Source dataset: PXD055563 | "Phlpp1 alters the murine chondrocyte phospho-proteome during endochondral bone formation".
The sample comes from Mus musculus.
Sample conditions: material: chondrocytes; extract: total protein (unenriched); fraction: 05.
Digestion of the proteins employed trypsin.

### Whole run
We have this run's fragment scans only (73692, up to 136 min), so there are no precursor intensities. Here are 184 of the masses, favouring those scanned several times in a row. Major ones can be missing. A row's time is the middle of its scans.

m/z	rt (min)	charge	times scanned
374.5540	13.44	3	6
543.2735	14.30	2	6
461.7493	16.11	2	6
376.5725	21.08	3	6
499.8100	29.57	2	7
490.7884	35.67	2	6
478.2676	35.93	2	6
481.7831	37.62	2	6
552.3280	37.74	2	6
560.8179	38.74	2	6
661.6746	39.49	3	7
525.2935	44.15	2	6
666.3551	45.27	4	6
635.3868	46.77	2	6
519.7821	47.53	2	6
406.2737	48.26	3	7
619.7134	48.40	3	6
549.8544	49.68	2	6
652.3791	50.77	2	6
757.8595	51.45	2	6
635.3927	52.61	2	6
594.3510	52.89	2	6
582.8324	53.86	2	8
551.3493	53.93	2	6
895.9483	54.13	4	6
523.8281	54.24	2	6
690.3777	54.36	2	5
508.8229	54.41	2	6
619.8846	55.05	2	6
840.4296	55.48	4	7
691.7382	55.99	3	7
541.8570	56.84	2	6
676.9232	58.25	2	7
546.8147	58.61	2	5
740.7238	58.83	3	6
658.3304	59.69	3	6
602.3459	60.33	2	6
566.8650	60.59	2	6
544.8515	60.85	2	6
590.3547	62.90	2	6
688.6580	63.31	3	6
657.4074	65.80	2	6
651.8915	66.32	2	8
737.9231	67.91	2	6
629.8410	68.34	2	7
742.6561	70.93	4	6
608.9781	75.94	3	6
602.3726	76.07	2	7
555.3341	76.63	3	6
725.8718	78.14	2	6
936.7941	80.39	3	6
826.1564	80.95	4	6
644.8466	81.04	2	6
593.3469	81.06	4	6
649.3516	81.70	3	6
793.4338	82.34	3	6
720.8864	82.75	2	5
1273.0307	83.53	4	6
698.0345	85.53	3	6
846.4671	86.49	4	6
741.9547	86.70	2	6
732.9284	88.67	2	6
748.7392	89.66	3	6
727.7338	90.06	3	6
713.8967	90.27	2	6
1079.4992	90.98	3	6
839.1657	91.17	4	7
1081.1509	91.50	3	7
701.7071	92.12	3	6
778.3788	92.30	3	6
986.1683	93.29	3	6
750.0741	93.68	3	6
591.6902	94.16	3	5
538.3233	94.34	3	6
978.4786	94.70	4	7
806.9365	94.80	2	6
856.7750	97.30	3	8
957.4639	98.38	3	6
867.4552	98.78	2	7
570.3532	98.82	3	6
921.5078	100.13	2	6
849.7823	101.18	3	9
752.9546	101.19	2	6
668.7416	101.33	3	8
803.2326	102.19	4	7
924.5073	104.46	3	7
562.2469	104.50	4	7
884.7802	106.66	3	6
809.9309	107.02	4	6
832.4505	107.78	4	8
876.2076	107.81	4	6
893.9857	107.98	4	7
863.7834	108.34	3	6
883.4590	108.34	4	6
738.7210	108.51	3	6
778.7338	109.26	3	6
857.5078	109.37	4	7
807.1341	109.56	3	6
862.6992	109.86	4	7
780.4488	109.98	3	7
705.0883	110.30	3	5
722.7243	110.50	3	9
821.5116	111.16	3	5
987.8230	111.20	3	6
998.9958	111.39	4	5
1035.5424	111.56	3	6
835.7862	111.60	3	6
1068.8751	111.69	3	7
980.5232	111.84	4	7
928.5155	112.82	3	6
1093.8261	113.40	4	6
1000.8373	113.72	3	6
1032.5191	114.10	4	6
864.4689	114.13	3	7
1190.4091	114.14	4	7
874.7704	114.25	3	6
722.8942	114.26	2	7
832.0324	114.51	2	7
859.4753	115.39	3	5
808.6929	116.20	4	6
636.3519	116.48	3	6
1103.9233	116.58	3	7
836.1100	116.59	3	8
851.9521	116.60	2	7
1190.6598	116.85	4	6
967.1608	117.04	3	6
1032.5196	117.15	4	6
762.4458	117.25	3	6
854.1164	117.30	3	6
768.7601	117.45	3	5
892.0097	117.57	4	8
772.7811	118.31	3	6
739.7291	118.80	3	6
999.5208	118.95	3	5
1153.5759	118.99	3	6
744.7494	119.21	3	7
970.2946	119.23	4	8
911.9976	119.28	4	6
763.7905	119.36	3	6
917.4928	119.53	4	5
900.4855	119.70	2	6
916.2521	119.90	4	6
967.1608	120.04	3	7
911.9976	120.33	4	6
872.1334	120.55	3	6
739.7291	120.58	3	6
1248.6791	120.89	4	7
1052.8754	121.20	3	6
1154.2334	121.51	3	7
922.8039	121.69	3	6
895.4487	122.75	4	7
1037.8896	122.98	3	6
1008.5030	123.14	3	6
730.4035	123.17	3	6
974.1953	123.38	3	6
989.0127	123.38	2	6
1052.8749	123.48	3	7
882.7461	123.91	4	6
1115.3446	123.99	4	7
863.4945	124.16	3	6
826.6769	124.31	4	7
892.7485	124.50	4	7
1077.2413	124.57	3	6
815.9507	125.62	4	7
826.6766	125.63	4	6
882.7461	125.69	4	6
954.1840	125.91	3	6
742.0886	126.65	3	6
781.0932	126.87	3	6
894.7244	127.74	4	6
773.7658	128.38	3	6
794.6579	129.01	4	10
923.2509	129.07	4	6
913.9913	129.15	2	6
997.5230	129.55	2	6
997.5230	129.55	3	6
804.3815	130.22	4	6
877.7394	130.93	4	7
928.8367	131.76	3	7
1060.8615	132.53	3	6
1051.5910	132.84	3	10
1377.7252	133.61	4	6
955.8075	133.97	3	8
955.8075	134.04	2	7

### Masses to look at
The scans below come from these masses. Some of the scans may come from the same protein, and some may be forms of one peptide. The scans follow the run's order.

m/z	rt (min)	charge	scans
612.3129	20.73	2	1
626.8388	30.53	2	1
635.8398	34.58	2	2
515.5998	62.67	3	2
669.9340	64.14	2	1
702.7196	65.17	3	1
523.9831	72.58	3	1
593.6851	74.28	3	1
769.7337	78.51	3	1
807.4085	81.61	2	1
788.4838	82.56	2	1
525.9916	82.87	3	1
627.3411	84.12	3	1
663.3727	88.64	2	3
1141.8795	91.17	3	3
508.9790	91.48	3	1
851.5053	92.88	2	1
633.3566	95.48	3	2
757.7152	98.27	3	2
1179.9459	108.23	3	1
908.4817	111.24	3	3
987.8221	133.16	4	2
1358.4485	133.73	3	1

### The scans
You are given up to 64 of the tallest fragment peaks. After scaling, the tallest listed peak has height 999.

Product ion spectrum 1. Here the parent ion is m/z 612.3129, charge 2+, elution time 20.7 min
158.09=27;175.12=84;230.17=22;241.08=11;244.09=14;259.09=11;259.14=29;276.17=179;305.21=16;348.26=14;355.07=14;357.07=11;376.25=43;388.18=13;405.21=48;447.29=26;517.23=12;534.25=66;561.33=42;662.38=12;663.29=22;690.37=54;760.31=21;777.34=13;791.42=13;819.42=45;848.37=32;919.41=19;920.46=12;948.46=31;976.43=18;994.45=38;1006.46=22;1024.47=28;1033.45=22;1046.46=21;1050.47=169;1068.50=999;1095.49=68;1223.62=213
Labelled peaks: 1223.62 [precursor], 276.17 [y2], 175.12 [y1], 534.25 [y4], 690.37 [b4], 405.21 [y3], 819.42 [b5], 376.25 [b1], 561.33 [b3], 848.37 [y7], 948.46 [b6], 259.14 [y2-NH3], 158.09 [y1-NH3], 447.29 [b2], 663.29 [y5], 760.31 [y6-NH3], 305.21 [intact tag], 348.26 [a1], 388.18 [y3-NH3], 777.34 [y6], 791.42 [a5], 662.38 [a4], 920.46 [a6], 517.23 [y4-NH3]
Candidate: [TMTpro]-AANEEETR (firm)
Protein: Protein diaphanous homolog 2 (Diaph2, O70566)

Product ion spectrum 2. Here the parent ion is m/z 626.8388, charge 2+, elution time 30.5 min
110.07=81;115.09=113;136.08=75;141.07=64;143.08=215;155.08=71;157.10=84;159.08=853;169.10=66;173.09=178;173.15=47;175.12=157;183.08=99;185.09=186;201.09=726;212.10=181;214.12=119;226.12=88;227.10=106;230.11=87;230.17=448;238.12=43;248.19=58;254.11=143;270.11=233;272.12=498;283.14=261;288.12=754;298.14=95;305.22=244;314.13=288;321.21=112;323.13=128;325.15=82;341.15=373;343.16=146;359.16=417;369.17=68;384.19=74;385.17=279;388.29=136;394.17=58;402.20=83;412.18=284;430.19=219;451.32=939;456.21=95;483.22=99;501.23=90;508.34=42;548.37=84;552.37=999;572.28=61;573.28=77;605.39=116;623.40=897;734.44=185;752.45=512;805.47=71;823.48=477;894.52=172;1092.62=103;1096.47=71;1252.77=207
Labelled peaks: 552.37 [y2], 451.32 [y1], 623.40 [y3], 159.08 [b2], 288.12 [b3], 201.09 [internal AE], 752.45 [y4], 272.12 [internal AEA], 823.48 [y5], 359.16 [b4], 341.15 [b4-H2O], 412.18 [b5-H2O], 305.22 [intact tag], 270.11 [b3-H2O], 430.19 [b5], 143.08 [internal AA], 734.44 [y4-H2O], 173.09 [internal AT], 894.52 [y6], 343.16 [internal AEAA], 254.11 [internal AEA-H2O], 214.12 [internal AAA], 605.39 [y3-H2O], 115.09 [internal AA-CO], 183.08 [internal AE-H2O], 483.22 [b6-H2O], 501.23 [b6], 402.20 [a5], 805.47 [y5-H2O], 155.08 [internal AT-H2O], 141.07 [b2-H2O]
Candidate: SAEAAAEATK[TMTpro] (firm)
Protein: Triokinase/FMN cyclase (Tkfc, Q8VC30)

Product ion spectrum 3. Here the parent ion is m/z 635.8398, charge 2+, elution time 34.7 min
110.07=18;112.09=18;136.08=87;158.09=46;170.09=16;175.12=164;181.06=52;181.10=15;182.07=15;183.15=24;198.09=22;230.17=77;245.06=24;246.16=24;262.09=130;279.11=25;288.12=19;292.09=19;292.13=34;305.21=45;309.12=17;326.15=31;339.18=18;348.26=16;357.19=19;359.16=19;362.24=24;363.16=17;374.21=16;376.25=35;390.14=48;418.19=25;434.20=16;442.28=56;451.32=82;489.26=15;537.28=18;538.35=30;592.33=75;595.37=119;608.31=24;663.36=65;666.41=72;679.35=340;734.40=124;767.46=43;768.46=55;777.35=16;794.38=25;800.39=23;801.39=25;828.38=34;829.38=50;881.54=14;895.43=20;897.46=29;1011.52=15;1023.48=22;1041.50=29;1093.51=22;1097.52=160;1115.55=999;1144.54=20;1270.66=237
Labelled peaks: 679.35 [y6], 175.12 [y1], 734.40 [b5], 136.08 [immonium Y], 592.33 [b3], 663.36 [b4], 158.09 [y1-NH3], 305.21 [intact tag], 376.25 [b1], 897.46 [b6], 794.38 [y7], 246.16 [y2], 608.31 [y5], 895.43 [y8], 357.19 [y3-NH3], 288.12 [internal TDA], 359.16 [internal TDAA], 112.09 [immonium R-NH3], 537.28 [y4], 363.16 [internal AYQ], 434.20 [internal AAYQ], 374.21 [y3], 348.26 [a1], 777.35 [y7-NH3]
Candidate: [TMTpro]-ATDAAYQAR (firm)
Protein: Bromodomain-containing protein 8 (Brd8, Q8R3B7)

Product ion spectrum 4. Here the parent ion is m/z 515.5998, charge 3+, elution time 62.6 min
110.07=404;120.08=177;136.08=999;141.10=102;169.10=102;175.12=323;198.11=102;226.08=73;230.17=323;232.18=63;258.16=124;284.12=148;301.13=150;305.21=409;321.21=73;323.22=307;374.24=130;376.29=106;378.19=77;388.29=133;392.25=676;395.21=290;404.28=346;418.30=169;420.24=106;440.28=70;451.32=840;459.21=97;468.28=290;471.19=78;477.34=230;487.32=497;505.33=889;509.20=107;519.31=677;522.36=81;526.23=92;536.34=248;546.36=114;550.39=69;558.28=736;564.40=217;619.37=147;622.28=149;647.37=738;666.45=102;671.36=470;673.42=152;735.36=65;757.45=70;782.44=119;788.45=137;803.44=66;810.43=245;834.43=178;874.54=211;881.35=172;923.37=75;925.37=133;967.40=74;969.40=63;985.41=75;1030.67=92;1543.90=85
Labelled peaks: 136.08 [immonium Y], 647.37 [b3], 558.28 [y4-CH4SO], 519.31 [b2], 671.36 [y5-CH4SO], 305.21 [intact tag], 110.07 [immonium H], 404.28 [b1], 175.12 [y1], 395.21 [y3-CH4SO], 810.43 [b4], 834.43 [y6-CH4SO], 622.28 [y4], 619.37 [a3], 258.16 [y2-CH4SO], 782.44 [a4], 376.29 [a1], 459.21 [y3], 735.36 [y5]
Candidate: [TMTpro]-VDQYLYHM[Oxidation]R (firm)
Protein: Hexokinase-2 (Hk2, O08528)

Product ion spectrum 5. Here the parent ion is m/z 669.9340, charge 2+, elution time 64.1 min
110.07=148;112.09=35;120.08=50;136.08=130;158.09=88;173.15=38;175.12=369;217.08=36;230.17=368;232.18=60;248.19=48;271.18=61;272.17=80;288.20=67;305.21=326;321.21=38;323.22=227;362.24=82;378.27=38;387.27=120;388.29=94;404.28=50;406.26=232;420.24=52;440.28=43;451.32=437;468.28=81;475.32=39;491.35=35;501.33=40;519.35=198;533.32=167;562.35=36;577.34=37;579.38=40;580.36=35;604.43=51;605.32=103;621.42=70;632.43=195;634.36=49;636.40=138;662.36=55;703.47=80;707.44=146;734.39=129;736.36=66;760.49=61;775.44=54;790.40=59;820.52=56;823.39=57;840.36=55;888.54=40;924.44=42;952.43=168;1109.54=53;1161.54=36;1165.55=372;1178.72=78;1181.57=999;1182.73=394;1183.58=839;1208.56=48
Labelled peaks: 451.32 [y1], 305.21 [intact tag], 406.26 [b1], 519.35 [b2], 632.43 [b3], 707.44 [y4], 636.40 [y3], 703.47 [b4], 760.49 [b5], 820.52 [y5], 604.43 [a3], 579.38 [y2], 888.54 [b6], 501.33 [b2-H2O], 378.27 [a1], 562.35 [y2-NH3], 491.35 [a2]
Candidate: [TMTpro]-TLIAGQK[TMTpro] (firm)
Protein: E3 ubiquitin-protein ligase UBR5 (Ubr5, Q80TP3)
Further peaks fit a co-eluting peptide: [TMTpro]-GNEMSEVLR/2 at m/z 669.85, with 175.12 [y1], 288.20 [y2], 387.27 [y3], 605.32 [b3], 734.39 [y6], 736.36 [b4], 823.39 [b5], 952.43 [b6]

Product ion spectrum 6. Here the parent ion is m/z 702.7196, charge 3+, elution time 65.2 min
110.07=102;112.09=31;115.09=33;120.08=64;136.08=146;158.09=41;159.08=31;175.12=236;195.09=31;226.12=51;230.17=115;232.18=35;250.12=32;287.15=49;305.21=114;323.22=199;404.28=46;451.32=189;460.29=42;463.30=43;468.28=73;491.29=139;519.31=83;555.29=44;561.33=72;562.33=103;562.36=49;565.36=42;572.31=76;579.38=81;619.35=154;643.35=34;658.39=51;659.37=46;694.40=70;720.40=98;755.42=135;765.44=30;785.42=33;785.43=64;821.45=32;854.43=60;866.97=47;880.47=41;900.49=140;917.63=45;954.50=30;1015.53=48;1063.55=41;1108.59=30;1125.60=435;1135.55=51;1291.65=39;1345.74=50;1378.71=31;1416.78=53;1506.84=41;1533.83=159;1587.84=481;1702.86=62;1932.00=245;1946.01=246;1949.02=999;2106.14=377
Labelled peaks: 1125.60 [y11], 175.12 [y1], 1533.83 [b12], 900.49 [y9], 305.21 [intact tag], 519.31 [b2], 572.31 [y5], 120.08 [immonium F], 562.36 [a3], 404.28 [b1], 659.37 [b4-H2O], 555.29 [y5-NH3], 158.09 [y1-NH3], 643.35 [y6], 112.09 [immonium R-NH3]
Candidate: [TMTpro]-VDASFRPQGSLAPTAQR selected as M+1 (good)
Protein: Integrin, alpha 10 (Itga10, E9Q6R1)

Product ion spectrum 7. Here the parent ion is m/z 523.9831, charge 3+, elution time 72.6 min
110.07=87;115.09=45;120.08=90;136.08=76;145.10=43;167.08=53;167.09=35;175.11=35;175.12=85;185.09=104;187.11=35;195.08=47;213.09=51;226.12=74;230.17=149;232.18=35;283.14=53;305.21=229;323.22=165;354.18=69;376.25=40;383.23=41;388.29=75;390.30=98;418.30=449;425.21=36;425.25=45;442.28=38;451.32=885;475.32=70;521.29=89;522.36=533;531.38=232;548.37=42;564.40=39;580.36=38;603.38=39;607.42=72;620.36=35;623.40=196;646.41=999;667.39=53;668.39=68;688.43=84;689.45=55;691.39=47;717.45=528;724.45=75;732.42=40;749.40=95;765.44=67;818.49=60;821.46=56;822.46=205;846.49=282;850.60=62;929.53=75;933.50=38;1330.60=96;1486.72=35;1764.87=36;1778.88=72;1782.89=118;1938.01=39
Labelled peaks: 646.41 [b3], 451.32 [y1], 522.36 [y2], 717.45 [b4], 418.30 [b1], 846.49 [b5], 531.38 [b2], 305.21 [intact tag], 623.40 [y3], 390.30 [a1], 724.45 [y4], 929.53 [b6-H2O], 818.49 [a5], 689.45 [a4]
Candidate: [TMTpro]-LIDAETTAK[TMTpro] (firm)
Protein: Triokinase/FMN cyclase (Tkfc, Q8VC30)

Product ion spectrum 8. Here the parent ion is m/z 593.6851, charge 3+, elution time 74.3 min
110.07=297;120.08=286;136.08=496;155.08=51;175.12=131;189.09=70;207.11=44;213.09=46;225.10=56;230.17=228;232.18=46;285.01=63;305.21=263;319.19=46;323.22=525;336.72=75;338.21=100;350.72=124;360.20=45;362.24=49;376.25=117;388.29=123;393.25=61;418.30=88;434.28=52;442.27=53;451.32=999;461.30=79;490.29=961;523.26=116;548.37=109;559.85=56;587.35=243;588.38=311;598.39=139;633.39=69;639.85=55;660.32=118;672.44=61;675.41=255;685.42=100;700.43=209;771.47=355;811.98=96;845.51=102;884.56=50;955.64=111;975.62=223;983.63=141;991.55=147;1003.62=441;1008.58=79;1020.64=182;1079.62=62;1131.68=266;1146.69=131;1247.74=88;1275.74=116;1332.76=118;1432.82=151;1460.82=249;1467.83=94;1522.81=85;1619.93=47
Labelled peaks: 451.32 [y1], 490.29 [b2], 136.08 [immonium Y], 771.47 [b5], 588.38 [y2], 110.07 [immonium H], 305.21 [intact tag], 675.41 [y3], 587.35 [b3], 700.43 [b4], 991.55 [b7], 376.25 [b1], 845.51 [y5], 338.21 [y3²⁺], 1008.58 [y6], 1079.62 [y7], 672.44 [a4], 225.10 [internal SH]
Candidate: [TMTpro]-ANPLAYGISHK[TMTpro] (firm)
Protein: Activating signal cointegrator 1 complex subunit 3 (Ascc3, E9PZJ8)

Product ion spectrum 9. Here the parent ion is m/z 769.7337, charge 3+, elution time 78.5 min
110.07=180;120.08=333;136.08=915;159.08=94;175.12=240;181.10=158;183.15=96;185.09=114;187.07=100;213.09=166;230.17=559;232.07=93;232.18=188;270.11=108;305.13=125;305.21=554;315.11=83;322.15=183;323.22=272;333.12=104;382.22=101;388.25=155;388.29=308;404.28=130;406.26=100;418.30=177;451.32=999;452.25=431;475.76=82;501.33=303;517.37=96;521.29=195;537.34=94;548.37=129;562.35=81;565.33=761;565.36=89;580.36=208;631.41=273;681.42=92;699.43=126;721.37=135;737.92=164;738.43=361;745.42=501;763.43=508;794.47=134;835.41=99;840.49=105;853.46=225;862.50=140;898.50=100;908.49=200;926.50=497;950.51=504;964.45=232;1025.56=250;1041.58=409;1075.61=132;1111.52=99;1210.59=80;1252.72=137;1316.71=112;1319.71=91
Labelled peaks: 451.32 [y1], 136.08 [immonium Y], 565.33 [b2], 305.21 [intact tag], 763.43 [b4], 950.51 [y6], 745.42 [b4-H2O], 926.50 [b5], 452.25 [b1], 738.43 [y4], 501.33 [b2-CH4SO], 1025.56 [b6], 853.46 [y5], 580.36 [y2], 908.49 [b5-H2O], 213.09 [internal PD], 862.50 [b5-CH4SO], 699.43 [b4-CH4SO], 185.09 [internal PD-CO], 270.11 [internal PDG], 333.12 [internal C[Carbamidomethyl]AT], 898.50 [a5], 159.08 [internal GT], 537.34 [a2], 232.07 [internal C[Carbamidomethyl]A], 315.11 [internal C[Carbamidomethyl]AT-H2O], 475.76 [y6²⁺], 562.35 [y2-H2O]
Candidate: [TMTpro]-M[Oxidation]LPTYVC[Carbamidomethyl]ATPDGTEK[TMTpro] (firm)
Protein: Hexokinase-2 (Hk2, O08528)

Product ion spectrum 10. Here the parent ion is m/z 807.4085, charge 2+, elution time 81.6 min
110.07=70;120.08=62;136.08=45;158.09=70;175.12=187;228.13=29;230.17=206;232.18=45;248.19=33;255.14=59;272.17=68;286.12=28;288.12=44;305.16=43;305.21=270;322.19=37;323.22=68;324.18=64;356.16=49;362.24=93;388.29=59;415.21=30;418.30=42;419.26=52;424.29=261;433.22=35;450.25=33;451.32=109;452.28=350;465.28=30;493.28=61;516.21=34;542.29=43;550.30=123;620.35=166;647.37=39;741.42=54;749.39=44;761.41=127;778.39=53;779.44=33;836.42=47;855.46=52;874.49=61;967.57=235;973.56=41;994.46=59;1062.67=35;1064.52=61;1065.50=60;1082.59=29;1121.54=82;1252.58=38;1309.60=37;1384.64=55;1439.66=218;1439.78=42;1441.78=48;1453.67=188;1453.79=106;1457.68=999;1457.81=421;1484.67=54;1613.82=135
Labelled peaks: 305.21 [intact tag], 175.12 [y1], 620.35 [y5], 1613.82 [precursor], 550.30 [b3], 362.24 [b1], 1121.54 [y10], 158.09 [y1-NH3], 120.08 [immonium F], 493.28 [b2], 1064.52 [y9], 1065.50 [b8], 994.46 [b7], 778.39 [b5], 836.42 [y7], 288.12 [internal SEA], 749.39 [y6], 305.16 [y2-NH3], 1252.58 [y11], 322.19 [y2], 433.22 [y3-NH3], 516.21 [internal PMSEA], 450.25 [y3], 465.28 [a2], 286.12 [internal MGP]
Candidate: [TMTpro]-GMGPMSEAVQFR (firm)
Protein: Neogenin (Neo1, P97798)

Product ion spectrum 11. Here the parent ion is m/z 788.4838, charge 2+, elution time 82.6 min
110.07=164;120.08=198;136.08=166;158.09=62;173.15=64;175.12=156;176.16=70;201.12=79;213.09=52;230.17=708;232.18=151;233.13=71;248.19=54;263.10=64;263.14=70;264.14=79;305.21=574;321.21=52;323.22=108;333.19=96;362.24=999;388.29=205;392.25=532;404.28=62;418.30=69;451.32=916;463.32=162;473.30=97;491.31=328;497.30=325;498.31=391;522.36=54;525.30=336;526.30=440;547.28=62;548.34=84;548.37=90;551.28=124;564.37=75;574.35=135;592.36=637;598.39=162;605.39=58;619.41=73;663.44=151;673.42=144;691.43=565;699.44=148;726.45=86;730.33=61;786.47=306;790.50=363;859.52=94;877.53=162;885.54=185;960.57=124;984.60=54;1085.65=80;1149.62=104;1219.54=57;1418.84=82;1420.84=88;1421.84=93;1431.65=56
Labelled peaks: 451.32 [y1], 592.36 [b3], 305.21 [intact tag], 691.43 [b4], 392.25 [b1], 790.50 [b5], 491.31 [b2], 786.47 [y4], 120.08 [immonium F], 885.54 [y5], 598.39 [y2], 877.53 [b6], 463.32 [a2], 663.44 [a4], 699.44 [y3], 673.42 [b4-H2O], 574.35 [b3-H2O], 960.57 [b7-H2O], 473.30 [b2-H2O], 859.52 [b6-H2O], 1085.65 [y7], 201.12 [internal VT], 564.37 [a3], 984.60 [y6]
Candidate: [TMTpro]-SVTVVSTFK[TMTpro] (firm)
Protein: Integrin, alpha 10 (Itga10, E9Q6R1)

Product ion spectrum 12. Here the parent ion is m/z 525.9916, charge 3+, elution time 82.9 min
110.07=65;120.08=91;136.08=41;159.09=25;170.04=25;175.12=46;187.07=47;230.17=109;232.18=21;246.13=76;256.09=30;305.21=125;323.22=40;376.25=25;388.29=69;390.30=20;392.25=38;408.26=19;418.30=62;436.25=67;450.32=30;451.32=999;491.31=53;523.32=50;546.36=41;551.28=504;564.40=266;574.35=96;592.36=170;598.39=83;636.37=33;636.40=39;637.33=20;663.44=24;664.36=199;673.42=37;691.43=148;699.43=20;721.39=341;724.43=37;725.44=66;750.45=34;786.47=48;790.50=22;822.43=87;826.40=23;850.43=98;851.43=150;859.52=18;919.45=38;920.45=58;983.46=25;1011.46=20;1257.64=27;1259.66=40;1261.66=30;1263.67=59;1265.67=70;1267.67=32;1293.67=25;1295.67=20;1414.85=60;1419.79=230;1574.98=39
Same neutral mass as scan 11, in a different charge state and at about the same time. Recurring here: scan 11's b2, b3, b4, b5, y1, y2, y3 and y4.
Labelled peaks: 451.32 [y1], 592.36 [b3], 691.43 [b4], 305.21 [intact tag], 574.35 [b3-H2O], 120.08 [immonium F], 598.39 [y2], 491.31 [b2], 786.47 [y4], 392.25 [b1], 673.42 [b4-H2O], 663.44 [a4], 790.50 [b5], 699.43 [y3], 859.52 [b6-H2O]
Candidate: [TMTpro]-SVTVVSTFK[TMTpro] (firm)
Protein: Integrin, alpha 10 (Itga10, E9Q6R1)

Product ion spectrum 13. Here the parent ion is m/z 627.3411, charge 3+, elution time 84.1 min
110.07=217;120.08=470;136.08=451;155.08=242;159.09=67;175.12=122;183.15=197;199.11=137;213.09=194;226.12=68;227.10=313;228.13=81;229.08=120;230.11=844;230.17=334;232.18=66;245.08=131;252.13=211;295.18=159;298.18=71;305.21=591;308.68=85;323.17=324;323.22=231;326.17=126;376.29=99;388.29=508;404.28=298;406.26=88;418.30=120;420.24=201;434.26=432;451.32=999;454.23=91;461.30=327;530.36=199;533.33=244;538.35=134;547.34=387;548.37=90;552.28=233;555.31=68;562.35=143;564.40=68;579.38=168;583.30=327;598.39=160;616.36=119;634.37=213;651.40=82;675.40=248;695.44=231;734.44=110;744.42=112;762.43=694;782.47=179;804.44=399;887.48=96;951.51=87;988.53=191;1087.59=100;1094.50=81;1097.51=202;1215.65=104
Labelled peaks: 230.11 [y2], 762.43 [b4], 305.21 [intact tag], 323.17 [internal PGPA], 404.28 [b1], 533.33 [b2], 552.28 [y6], 634.37 [b3], 252.13 [internal PGP], 213.09 [y2-NH3], 988.53 [b6], 326.17 [internal PEV], 616.36 [b3-H2O], 744.42 [b4-H2O], 734.44 [a4], 1215.65 [b8], 1087.59 [b7], 376.29 [a1], 454.23 [internal QPEV], 226.12 [internal GPA]
Candidate: [TMTpro]-VETQPEVQLPGPAPN (firm)
Protein: Neogenin (Neo1, P97798)

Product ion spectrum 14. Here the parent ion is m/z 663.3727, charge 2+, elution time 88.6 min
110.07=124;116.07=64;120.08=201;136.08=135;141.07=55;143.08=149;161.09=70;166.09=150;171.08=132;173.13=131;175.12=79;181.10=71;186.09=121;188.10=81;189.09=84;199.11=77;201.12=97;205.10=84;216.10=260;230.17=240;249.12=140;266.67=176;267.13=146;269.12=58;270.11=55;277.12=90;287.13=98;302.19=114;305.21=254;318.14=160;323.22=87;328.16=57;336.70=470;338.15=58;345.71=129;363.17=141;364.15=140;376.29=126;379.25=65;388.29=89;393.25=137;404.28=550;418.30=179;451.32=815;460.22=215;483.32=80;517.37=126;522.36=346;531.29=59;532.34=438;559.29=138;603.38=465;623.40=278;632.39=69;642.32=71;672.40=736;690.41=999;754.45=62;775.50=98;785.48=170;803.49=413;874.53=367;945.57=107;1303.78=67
Labelled peaks: none made
Candidate: unidentified

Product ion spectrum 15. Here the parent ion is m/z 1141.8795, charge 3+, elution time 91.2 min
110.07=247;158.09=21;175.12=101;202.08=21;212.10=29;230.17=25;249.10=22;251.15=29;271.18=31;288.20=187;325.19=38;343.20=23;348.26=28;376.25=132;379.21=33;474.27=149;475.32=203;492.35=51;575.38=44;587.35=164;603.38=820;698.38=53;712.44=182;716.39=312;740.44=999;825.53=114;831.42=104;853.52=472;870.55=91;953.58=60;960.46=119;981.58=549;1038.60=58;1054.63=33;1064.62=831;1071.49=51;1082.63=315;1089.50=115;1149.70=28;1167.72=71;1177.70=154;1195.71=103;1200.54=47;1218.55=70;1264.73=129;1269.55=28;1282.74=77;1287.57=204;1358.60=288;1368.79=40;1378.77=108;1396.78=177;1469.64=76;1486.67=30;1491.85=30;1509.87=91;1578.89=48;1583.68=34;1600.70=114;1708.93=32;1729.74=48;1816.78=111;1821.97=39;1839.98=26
Labelled peaks: none made
Candidate: no confident match

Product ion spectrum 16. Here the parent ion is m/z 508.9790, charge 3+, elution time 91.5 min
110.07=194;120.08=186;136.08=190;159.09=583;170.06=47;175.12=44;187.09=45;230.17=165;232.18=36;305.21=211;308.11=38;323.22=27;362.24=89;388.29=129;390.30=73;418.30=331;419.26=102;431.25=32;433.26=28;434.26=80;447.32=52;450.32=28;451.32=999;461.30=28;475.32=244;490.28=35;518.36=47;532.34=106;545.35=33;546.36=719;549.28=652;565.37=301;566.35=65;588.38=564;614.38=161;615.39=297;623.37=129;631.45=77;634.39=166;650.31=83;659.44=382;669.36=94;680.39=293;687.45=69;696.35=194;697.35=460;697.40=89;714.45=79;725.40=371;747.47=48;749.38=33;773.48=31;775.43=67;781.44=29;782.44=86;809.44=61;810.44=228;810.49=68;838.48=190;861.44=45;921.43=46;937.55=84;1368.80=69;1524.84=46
Labelled peaks: 451.32 [y1], 588.38 [y2], 725.40 [b3], 418.30 [b1], 565.37 [b2], 305.21 [intact tag], 110.07 [immonium H], 838.48 [b4], 120.08 [immonium F], 697.40 [a3], 937.55 [b5], 390.30 [a1], 687.45 [y3], 810.49 [a4]
Candidate: [TMTpro]-IFC[Carbamidomethyl]LVHK[TMTpro] (firm)
Protein: Ras-related GTP-binding protein A (Rraga, Q80X95) (or a close relative)

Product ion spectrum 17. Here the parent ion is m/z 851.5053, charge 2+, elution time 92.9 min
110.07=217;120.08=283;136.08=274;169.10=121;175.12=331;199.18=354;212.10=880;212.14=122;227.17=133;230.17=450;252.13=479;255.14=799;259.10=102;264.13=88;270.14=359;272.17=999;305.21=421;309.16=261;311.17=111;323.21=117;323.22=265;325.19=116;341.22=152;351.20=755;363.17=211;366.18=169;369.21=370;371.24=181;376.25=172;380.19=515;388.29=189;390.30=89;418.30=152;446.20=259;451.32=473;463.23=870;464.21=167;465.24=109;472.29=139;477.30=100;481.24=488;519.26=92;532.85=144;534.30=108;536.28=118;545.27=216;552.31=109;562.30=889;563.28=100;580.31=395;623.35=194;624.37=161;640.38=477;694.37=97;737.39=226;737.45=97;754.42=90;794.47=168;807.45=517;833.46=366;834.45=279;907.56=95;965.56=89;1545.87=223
Labelled peaks: 451.32 [y1], 305.21 [intact tag], 120.08 [immonium F], 376.25 [b1], 794.47 [b5], 624.37 [b3], 477.30 [b2], 737.45 [b4], 907.56 [b6], 965.56 [y6]
Candidate: [TMTpro]-ATFLGLTNEK[TMTpro] (good)
Protein: E3 ubiquitin-protein ligase UBR5 (Ubr5, Q80TP3)

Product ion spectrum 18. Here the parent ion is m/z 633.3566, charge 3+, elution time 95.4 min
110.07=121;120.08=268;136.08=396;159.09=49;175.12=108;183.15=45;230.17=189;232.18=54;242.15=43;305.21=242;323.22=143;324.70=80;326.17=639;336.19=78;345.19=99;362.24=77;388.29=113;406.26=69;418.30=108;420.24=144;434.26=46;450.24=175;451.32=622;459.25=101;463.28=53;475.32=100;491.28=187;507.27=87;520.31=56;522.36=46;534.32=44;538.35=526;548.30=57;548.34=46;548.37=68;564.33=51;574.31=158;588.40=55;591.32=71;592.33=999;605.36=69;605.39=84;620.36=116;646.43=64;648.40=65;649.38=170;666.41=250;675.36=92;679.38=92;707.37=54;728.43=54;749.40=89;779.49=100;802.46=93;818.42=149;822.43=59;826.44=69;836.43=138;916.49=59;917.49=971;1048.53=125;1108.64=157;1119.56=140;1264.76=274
Labelled peaks: 592.33 [b3], 917.49 [b6], 326.17 [internal PLD], 451.32 [y1], 538.35 [y2], 666.41 [y3], 305.21 [intact tag], 491.28 [b2], 649.38 [y3-NH3], 574.31 [b3-H2O], 1119.56 [b8], 1048.53 [b7], 779.49 [y4], 802.46 [b5], 324.70 [y3-H2O²⁺], 362.24 [b1], 648.40 [y3-H2O], 463.28 [a2], 564.33 [a3], 242.15 [internal LQ]
Candidate: [TMTpro]-GETPLDMALQSK[TMTpro] (firm)
Protein: Palmitoyltransferase ZDHHC13 (Zdhhc13, Q9CWU2)

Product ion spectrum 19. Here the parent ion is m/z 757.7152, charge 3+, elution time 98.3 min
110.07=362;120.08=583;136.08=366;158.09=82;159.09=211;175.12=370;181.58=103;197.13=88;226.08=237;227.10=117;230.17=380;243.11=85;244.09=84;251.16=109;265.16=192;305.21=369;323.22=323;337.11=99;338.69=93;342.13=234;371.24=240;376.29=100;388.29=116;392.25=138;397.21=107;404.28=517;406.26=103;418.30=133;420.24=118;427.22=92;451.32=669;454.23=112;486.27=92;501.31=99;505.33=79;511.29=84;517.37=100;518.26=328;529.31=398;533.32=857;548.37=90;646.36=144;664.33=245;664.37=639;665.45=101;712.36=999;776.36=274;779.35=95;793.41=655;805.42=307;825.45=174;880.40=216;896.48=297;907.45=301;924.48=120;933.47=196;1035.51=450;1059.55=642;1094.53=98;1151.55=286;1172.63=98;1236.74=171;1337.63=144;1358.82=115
Labelled peaks: 712.36 [y6-CH4SO], 533.32 [b2], 793.41 [b4], 1059.55 [y9-CH4SO], 664.37 [b3], 404.28 [b1], 1035.51 [b6], 175.12 [y1], 305.21 [intact tag], 136.08 [immonium Y], 907.45 [b5], 896.48 [y8-CH4SO], 776.36 [y6], 371.24 [y3-CH4SO], 342.13 [internal PED], 825.45 [y7-CH4SO], 646.36 [b3-H2O], 376.29 [a1], 1172.63 [y10-CH4SO], 486.27 [y4-CH4SO], 158.09 [y1-NH3], 505.33 [a2]
Candidate: [TMTpro]-VEMENQIYAIPEDIM[Oxidation]R (firm)
Protein: Hexokinase-2 (Hk2, O08528)

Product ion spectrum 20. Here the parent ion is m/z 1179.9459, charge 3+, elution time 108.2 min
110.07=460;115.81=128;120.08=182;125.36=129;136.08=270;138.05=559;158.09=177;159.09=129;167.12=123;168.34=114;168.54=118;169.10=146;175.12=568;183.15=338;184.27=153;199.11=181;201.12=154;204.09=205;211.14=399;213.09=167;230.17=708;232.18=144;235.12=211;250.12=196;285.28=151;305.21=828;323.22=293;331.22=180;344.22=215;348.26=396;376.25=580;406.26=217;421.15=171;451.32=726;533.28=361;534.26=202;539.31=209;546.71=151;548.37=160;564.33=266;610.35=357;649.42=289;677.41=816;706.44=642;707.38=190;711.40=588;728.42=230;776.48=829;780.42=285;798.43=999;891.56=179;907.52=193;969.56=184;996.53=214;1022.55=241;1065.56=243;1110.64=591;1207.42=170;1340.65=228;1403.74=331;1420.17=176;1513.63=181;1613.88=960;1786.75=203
Labelled peaks: 798.43 [b5], 305.21 [intact tag], 451.32 [y1], 711.40 [b4], 376.25 [b1], 348.26 [a1], 610.35 [b3], 780.42 [b5-H2O], 136.08 [immonium Y], 1065.56 [b8-H2O], 728.42 [y3], 996.53 [b7], 539.31 [b2], 159.09 [immonium W]
Candidate: [TMTpro]-AYATSPTSITVTWETPLSGN[Deamidated]GEIQNYK[TMTpro] (good)
Protein: Neogenin (Neo1, P97798)

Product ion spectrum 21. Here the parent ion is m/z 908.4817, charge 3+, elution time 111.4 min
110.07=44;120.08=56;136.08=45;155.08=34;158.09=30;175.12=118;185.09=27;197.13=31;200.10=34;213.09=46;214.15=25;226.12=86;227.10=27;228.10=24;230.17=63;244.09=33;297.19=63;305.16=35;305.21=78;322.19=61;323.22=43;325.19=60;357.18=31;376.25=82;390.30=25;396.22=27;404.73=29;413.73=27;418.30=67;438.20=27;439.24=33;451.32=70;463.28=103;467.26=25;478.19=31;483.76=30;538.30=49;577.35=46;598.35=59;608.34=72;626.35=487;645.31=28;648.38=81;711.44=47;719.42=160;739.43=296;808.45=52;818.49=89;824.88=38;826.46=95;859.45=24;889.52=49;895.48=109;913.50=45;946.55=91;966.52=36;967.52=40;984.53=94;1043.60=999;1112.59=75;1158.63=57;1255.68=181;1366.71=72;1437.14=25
Labelled peaks: 1043.60 [y11], 626.35 [b3], 739.43 [b4], 1255.68 [y13], 719.42 [y7], 175.12 [y1], 895.48 [b6-H2O], 463.28 [b2], 826.46 [b5], 984.53 [b7], 946.55 [y10], 818.49 [y8], 226.12 [internal QP], 376.25 [b1], 648.38 [y6], 305.21 [intact tag], 1112.59 [b8], 608.34 [b3-H2O], 1366.71 [y14-NH3], 322.19 [y2], 325.19 [internal PGAV], 598.35 [a3], 1158.63 [y12], 120.08 [immonium F], 808.45 [b5-H2O], 889.52 [y9], 711.44 [a4], 213.09 [internal PD], 577.35 [y5], 136.08 [immonium Y], 913.50 [b6], 967.52 [b7-H2O M+1], 966.52 [b7-H2O], 305.16 [y2-NH3], 155.08 [internal PG], 200.10 [internal AQ], 244.09 [internal DQ], 357.18 [internal QLD], 158.09 [y1-NH3], 438.20 [internal QPDP], 396.22 [internal PGAVA], 185.09 [internal PD-CO], 467.26 [internal PGAVAA]
Candidate: [TMTpro]-ASYISSAQLDQPDPGAVAAAAIFR (firm)
Protein: Triokinase/FMN cyclase (Tkfc, Q8VC30)

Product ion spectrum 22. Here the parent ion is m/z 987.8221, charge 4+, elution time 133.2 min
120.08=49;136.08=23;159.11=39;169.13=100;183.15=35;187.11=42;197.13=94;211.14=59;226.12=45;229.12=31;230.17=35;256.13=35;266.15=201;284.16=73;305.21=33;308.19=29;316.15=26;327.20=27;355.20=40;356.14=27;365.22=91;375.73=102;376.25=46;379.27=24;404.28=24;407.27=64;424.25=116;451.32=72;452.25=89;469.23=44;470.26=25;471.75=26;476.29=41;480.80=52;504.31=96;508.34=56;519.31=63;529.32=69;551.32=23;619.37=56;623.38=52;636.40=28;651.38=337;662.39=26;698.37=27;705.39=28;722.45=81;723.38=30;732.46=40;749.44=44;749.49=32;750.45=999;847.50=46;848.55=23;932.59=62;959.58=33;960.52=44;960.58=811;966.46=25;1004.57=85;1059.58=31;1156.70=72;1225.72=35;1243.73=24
Labelled peaks: 1004.57 [b8], 451.32 [y1], 619.37 [b4], 508.34 [y2], 732.46 [b5], 305.21 [intact tag], 749.49 [y4], 636.40 [y3], 848.55 [y5]
Candidate: [TMTpro]-GSGLLGSQPQPVIPASVIPEELISQAQVVLQGK[TMTpro] (good)
Protein: E3 ubiquitin-protein ligase UBR5 (Ubr5, Q80TP3)

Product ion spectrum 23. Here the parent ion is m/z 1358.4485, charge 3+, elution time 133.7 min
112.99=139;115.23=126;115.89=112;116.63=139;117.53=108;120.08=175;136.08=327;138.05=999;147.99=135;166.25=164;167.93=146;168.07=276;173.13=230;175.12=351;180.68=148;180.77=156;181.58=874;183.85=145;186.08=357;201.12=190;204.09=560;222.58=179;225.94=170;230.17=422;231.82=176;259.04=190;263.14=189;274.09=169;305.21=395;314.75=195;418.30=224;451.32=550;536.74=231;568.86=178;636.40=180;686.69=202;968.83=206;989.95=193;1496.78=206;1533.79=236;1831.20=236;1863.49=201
Labelled peaks: none made
Candidate: none found

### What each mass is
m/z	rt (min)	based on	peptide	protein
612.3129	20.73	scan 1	[TMTpro]-AANEEETR	Diaph2
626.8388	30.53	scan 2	SAEAAAEATK[TMTpro]	Tkfc
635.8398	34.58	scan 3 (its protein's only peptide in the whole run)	[TMTpro]-ATDAAYQAR	Brd8 (rests on one peptide)
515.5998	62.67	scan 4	[TMTpro]-VDQYLYHM[Oxidation]R	Hk2
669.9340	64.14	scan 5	[TMTpro]-TLIAGQK[TMTpro]	Ubr5
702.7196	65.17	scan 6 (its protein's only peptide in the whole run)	[TMTpro]-VDASFRPQGSLAPTAQR selected as M+1	Itga10 (rests on one peptide)
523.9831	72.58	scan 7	[TMTpro]-LIDAETTAK[TMTpro]	Tkfc
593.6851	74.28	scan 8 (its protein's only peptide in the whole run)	[TMTpro]-ANPLAYGISHK[TMTpro]	Ascc3 (rests on one peptide)
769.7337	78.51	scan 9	[TMTpro]-M[Oxidation]LPTYVC[Carbamidomethyl]ATPDGTEK[TMTpro]	Hk2
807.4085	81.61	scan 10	[TMTpro]-GMGPMSEAVQFR	Neo1
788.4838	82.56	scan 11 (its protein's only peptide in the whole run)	[TMTpro]-SVTVVSTFK[TMTpro]	Itga10 (rests on one peptide)
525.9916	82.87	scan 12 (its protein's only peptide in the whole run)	[TMTpro]-SVTVVSTFK[TMTpro]	Itga10 (rests on one peptide)
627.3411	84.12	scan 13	[TMTpro]-VETQPEVQLPGPAPN	Neo1
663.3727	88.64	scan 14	unknown	-
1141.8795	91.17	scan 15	unknown	-
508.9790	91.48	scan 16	[TMTpro]-IFC[Carbamidomethyl]LVHK[TMTpro]	Rraga (or a close relative)
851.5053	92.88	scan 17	[TMTpro]-ATFLGLTNEK[TMTpro]	Ubr5
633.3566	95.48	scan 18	[TMTpro]-GETPLDMALQSK[TMTpro]	Zdhhc13
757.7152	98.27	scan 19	[TMTpro]-VEMENQIYAIPEDIM[Oxidation]R	Hk2
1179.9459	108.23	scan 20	[TMTpro]-AYATSPTSITVTWETPLSGN[Deamidated]GEIQNYK[TMTpro]	Neo1
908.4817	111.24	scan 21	[TMTpro]-ASYISSAQLDQPDPGAVAAAAIFR	Tkfc
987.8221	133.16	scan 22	[TMTpro]-GSGLLGSQPQPVIPASVIPEELISQAQVVLQGK[TMTpro]	Ubr5
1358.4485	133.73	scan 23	unknown	-

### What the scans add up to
- Scans 2, 7 and 21: 3 peptides of Triokinase/FMN cyclase (Tkfc, Q8VC30). These scans cover residues 326-334, 526-535 and 544-567 of its 578 residues.
- Scans 4, 9 and 19: 3 peptides of Hexokinase-2 (Hk2, O08528). These scans cover residues 22-30, 105-120 and 511-525 of its 917 residues.
- Scans 5, 17 and 22: 3 peptides of E3 ubiquitin-protein ligase UBR5 (Ubr5, Q80TP3). These scans cover residues 168-200, 408-417 and 1236-1242 of its 2792 residues.
- Scans 6, 11 and 12: 2 peptides of Integrin, alpha 10 (Itga10, E9Q6R1). These scans cover residues 145-161 and 1081-1089 of its 1167 residues.
- Scans 10, 13 and 20: 3 peptides of Neogenin (Neo1, P97798). These scans cover residues 561-575, 578-604 and 1070-1081 of its 1492 residues.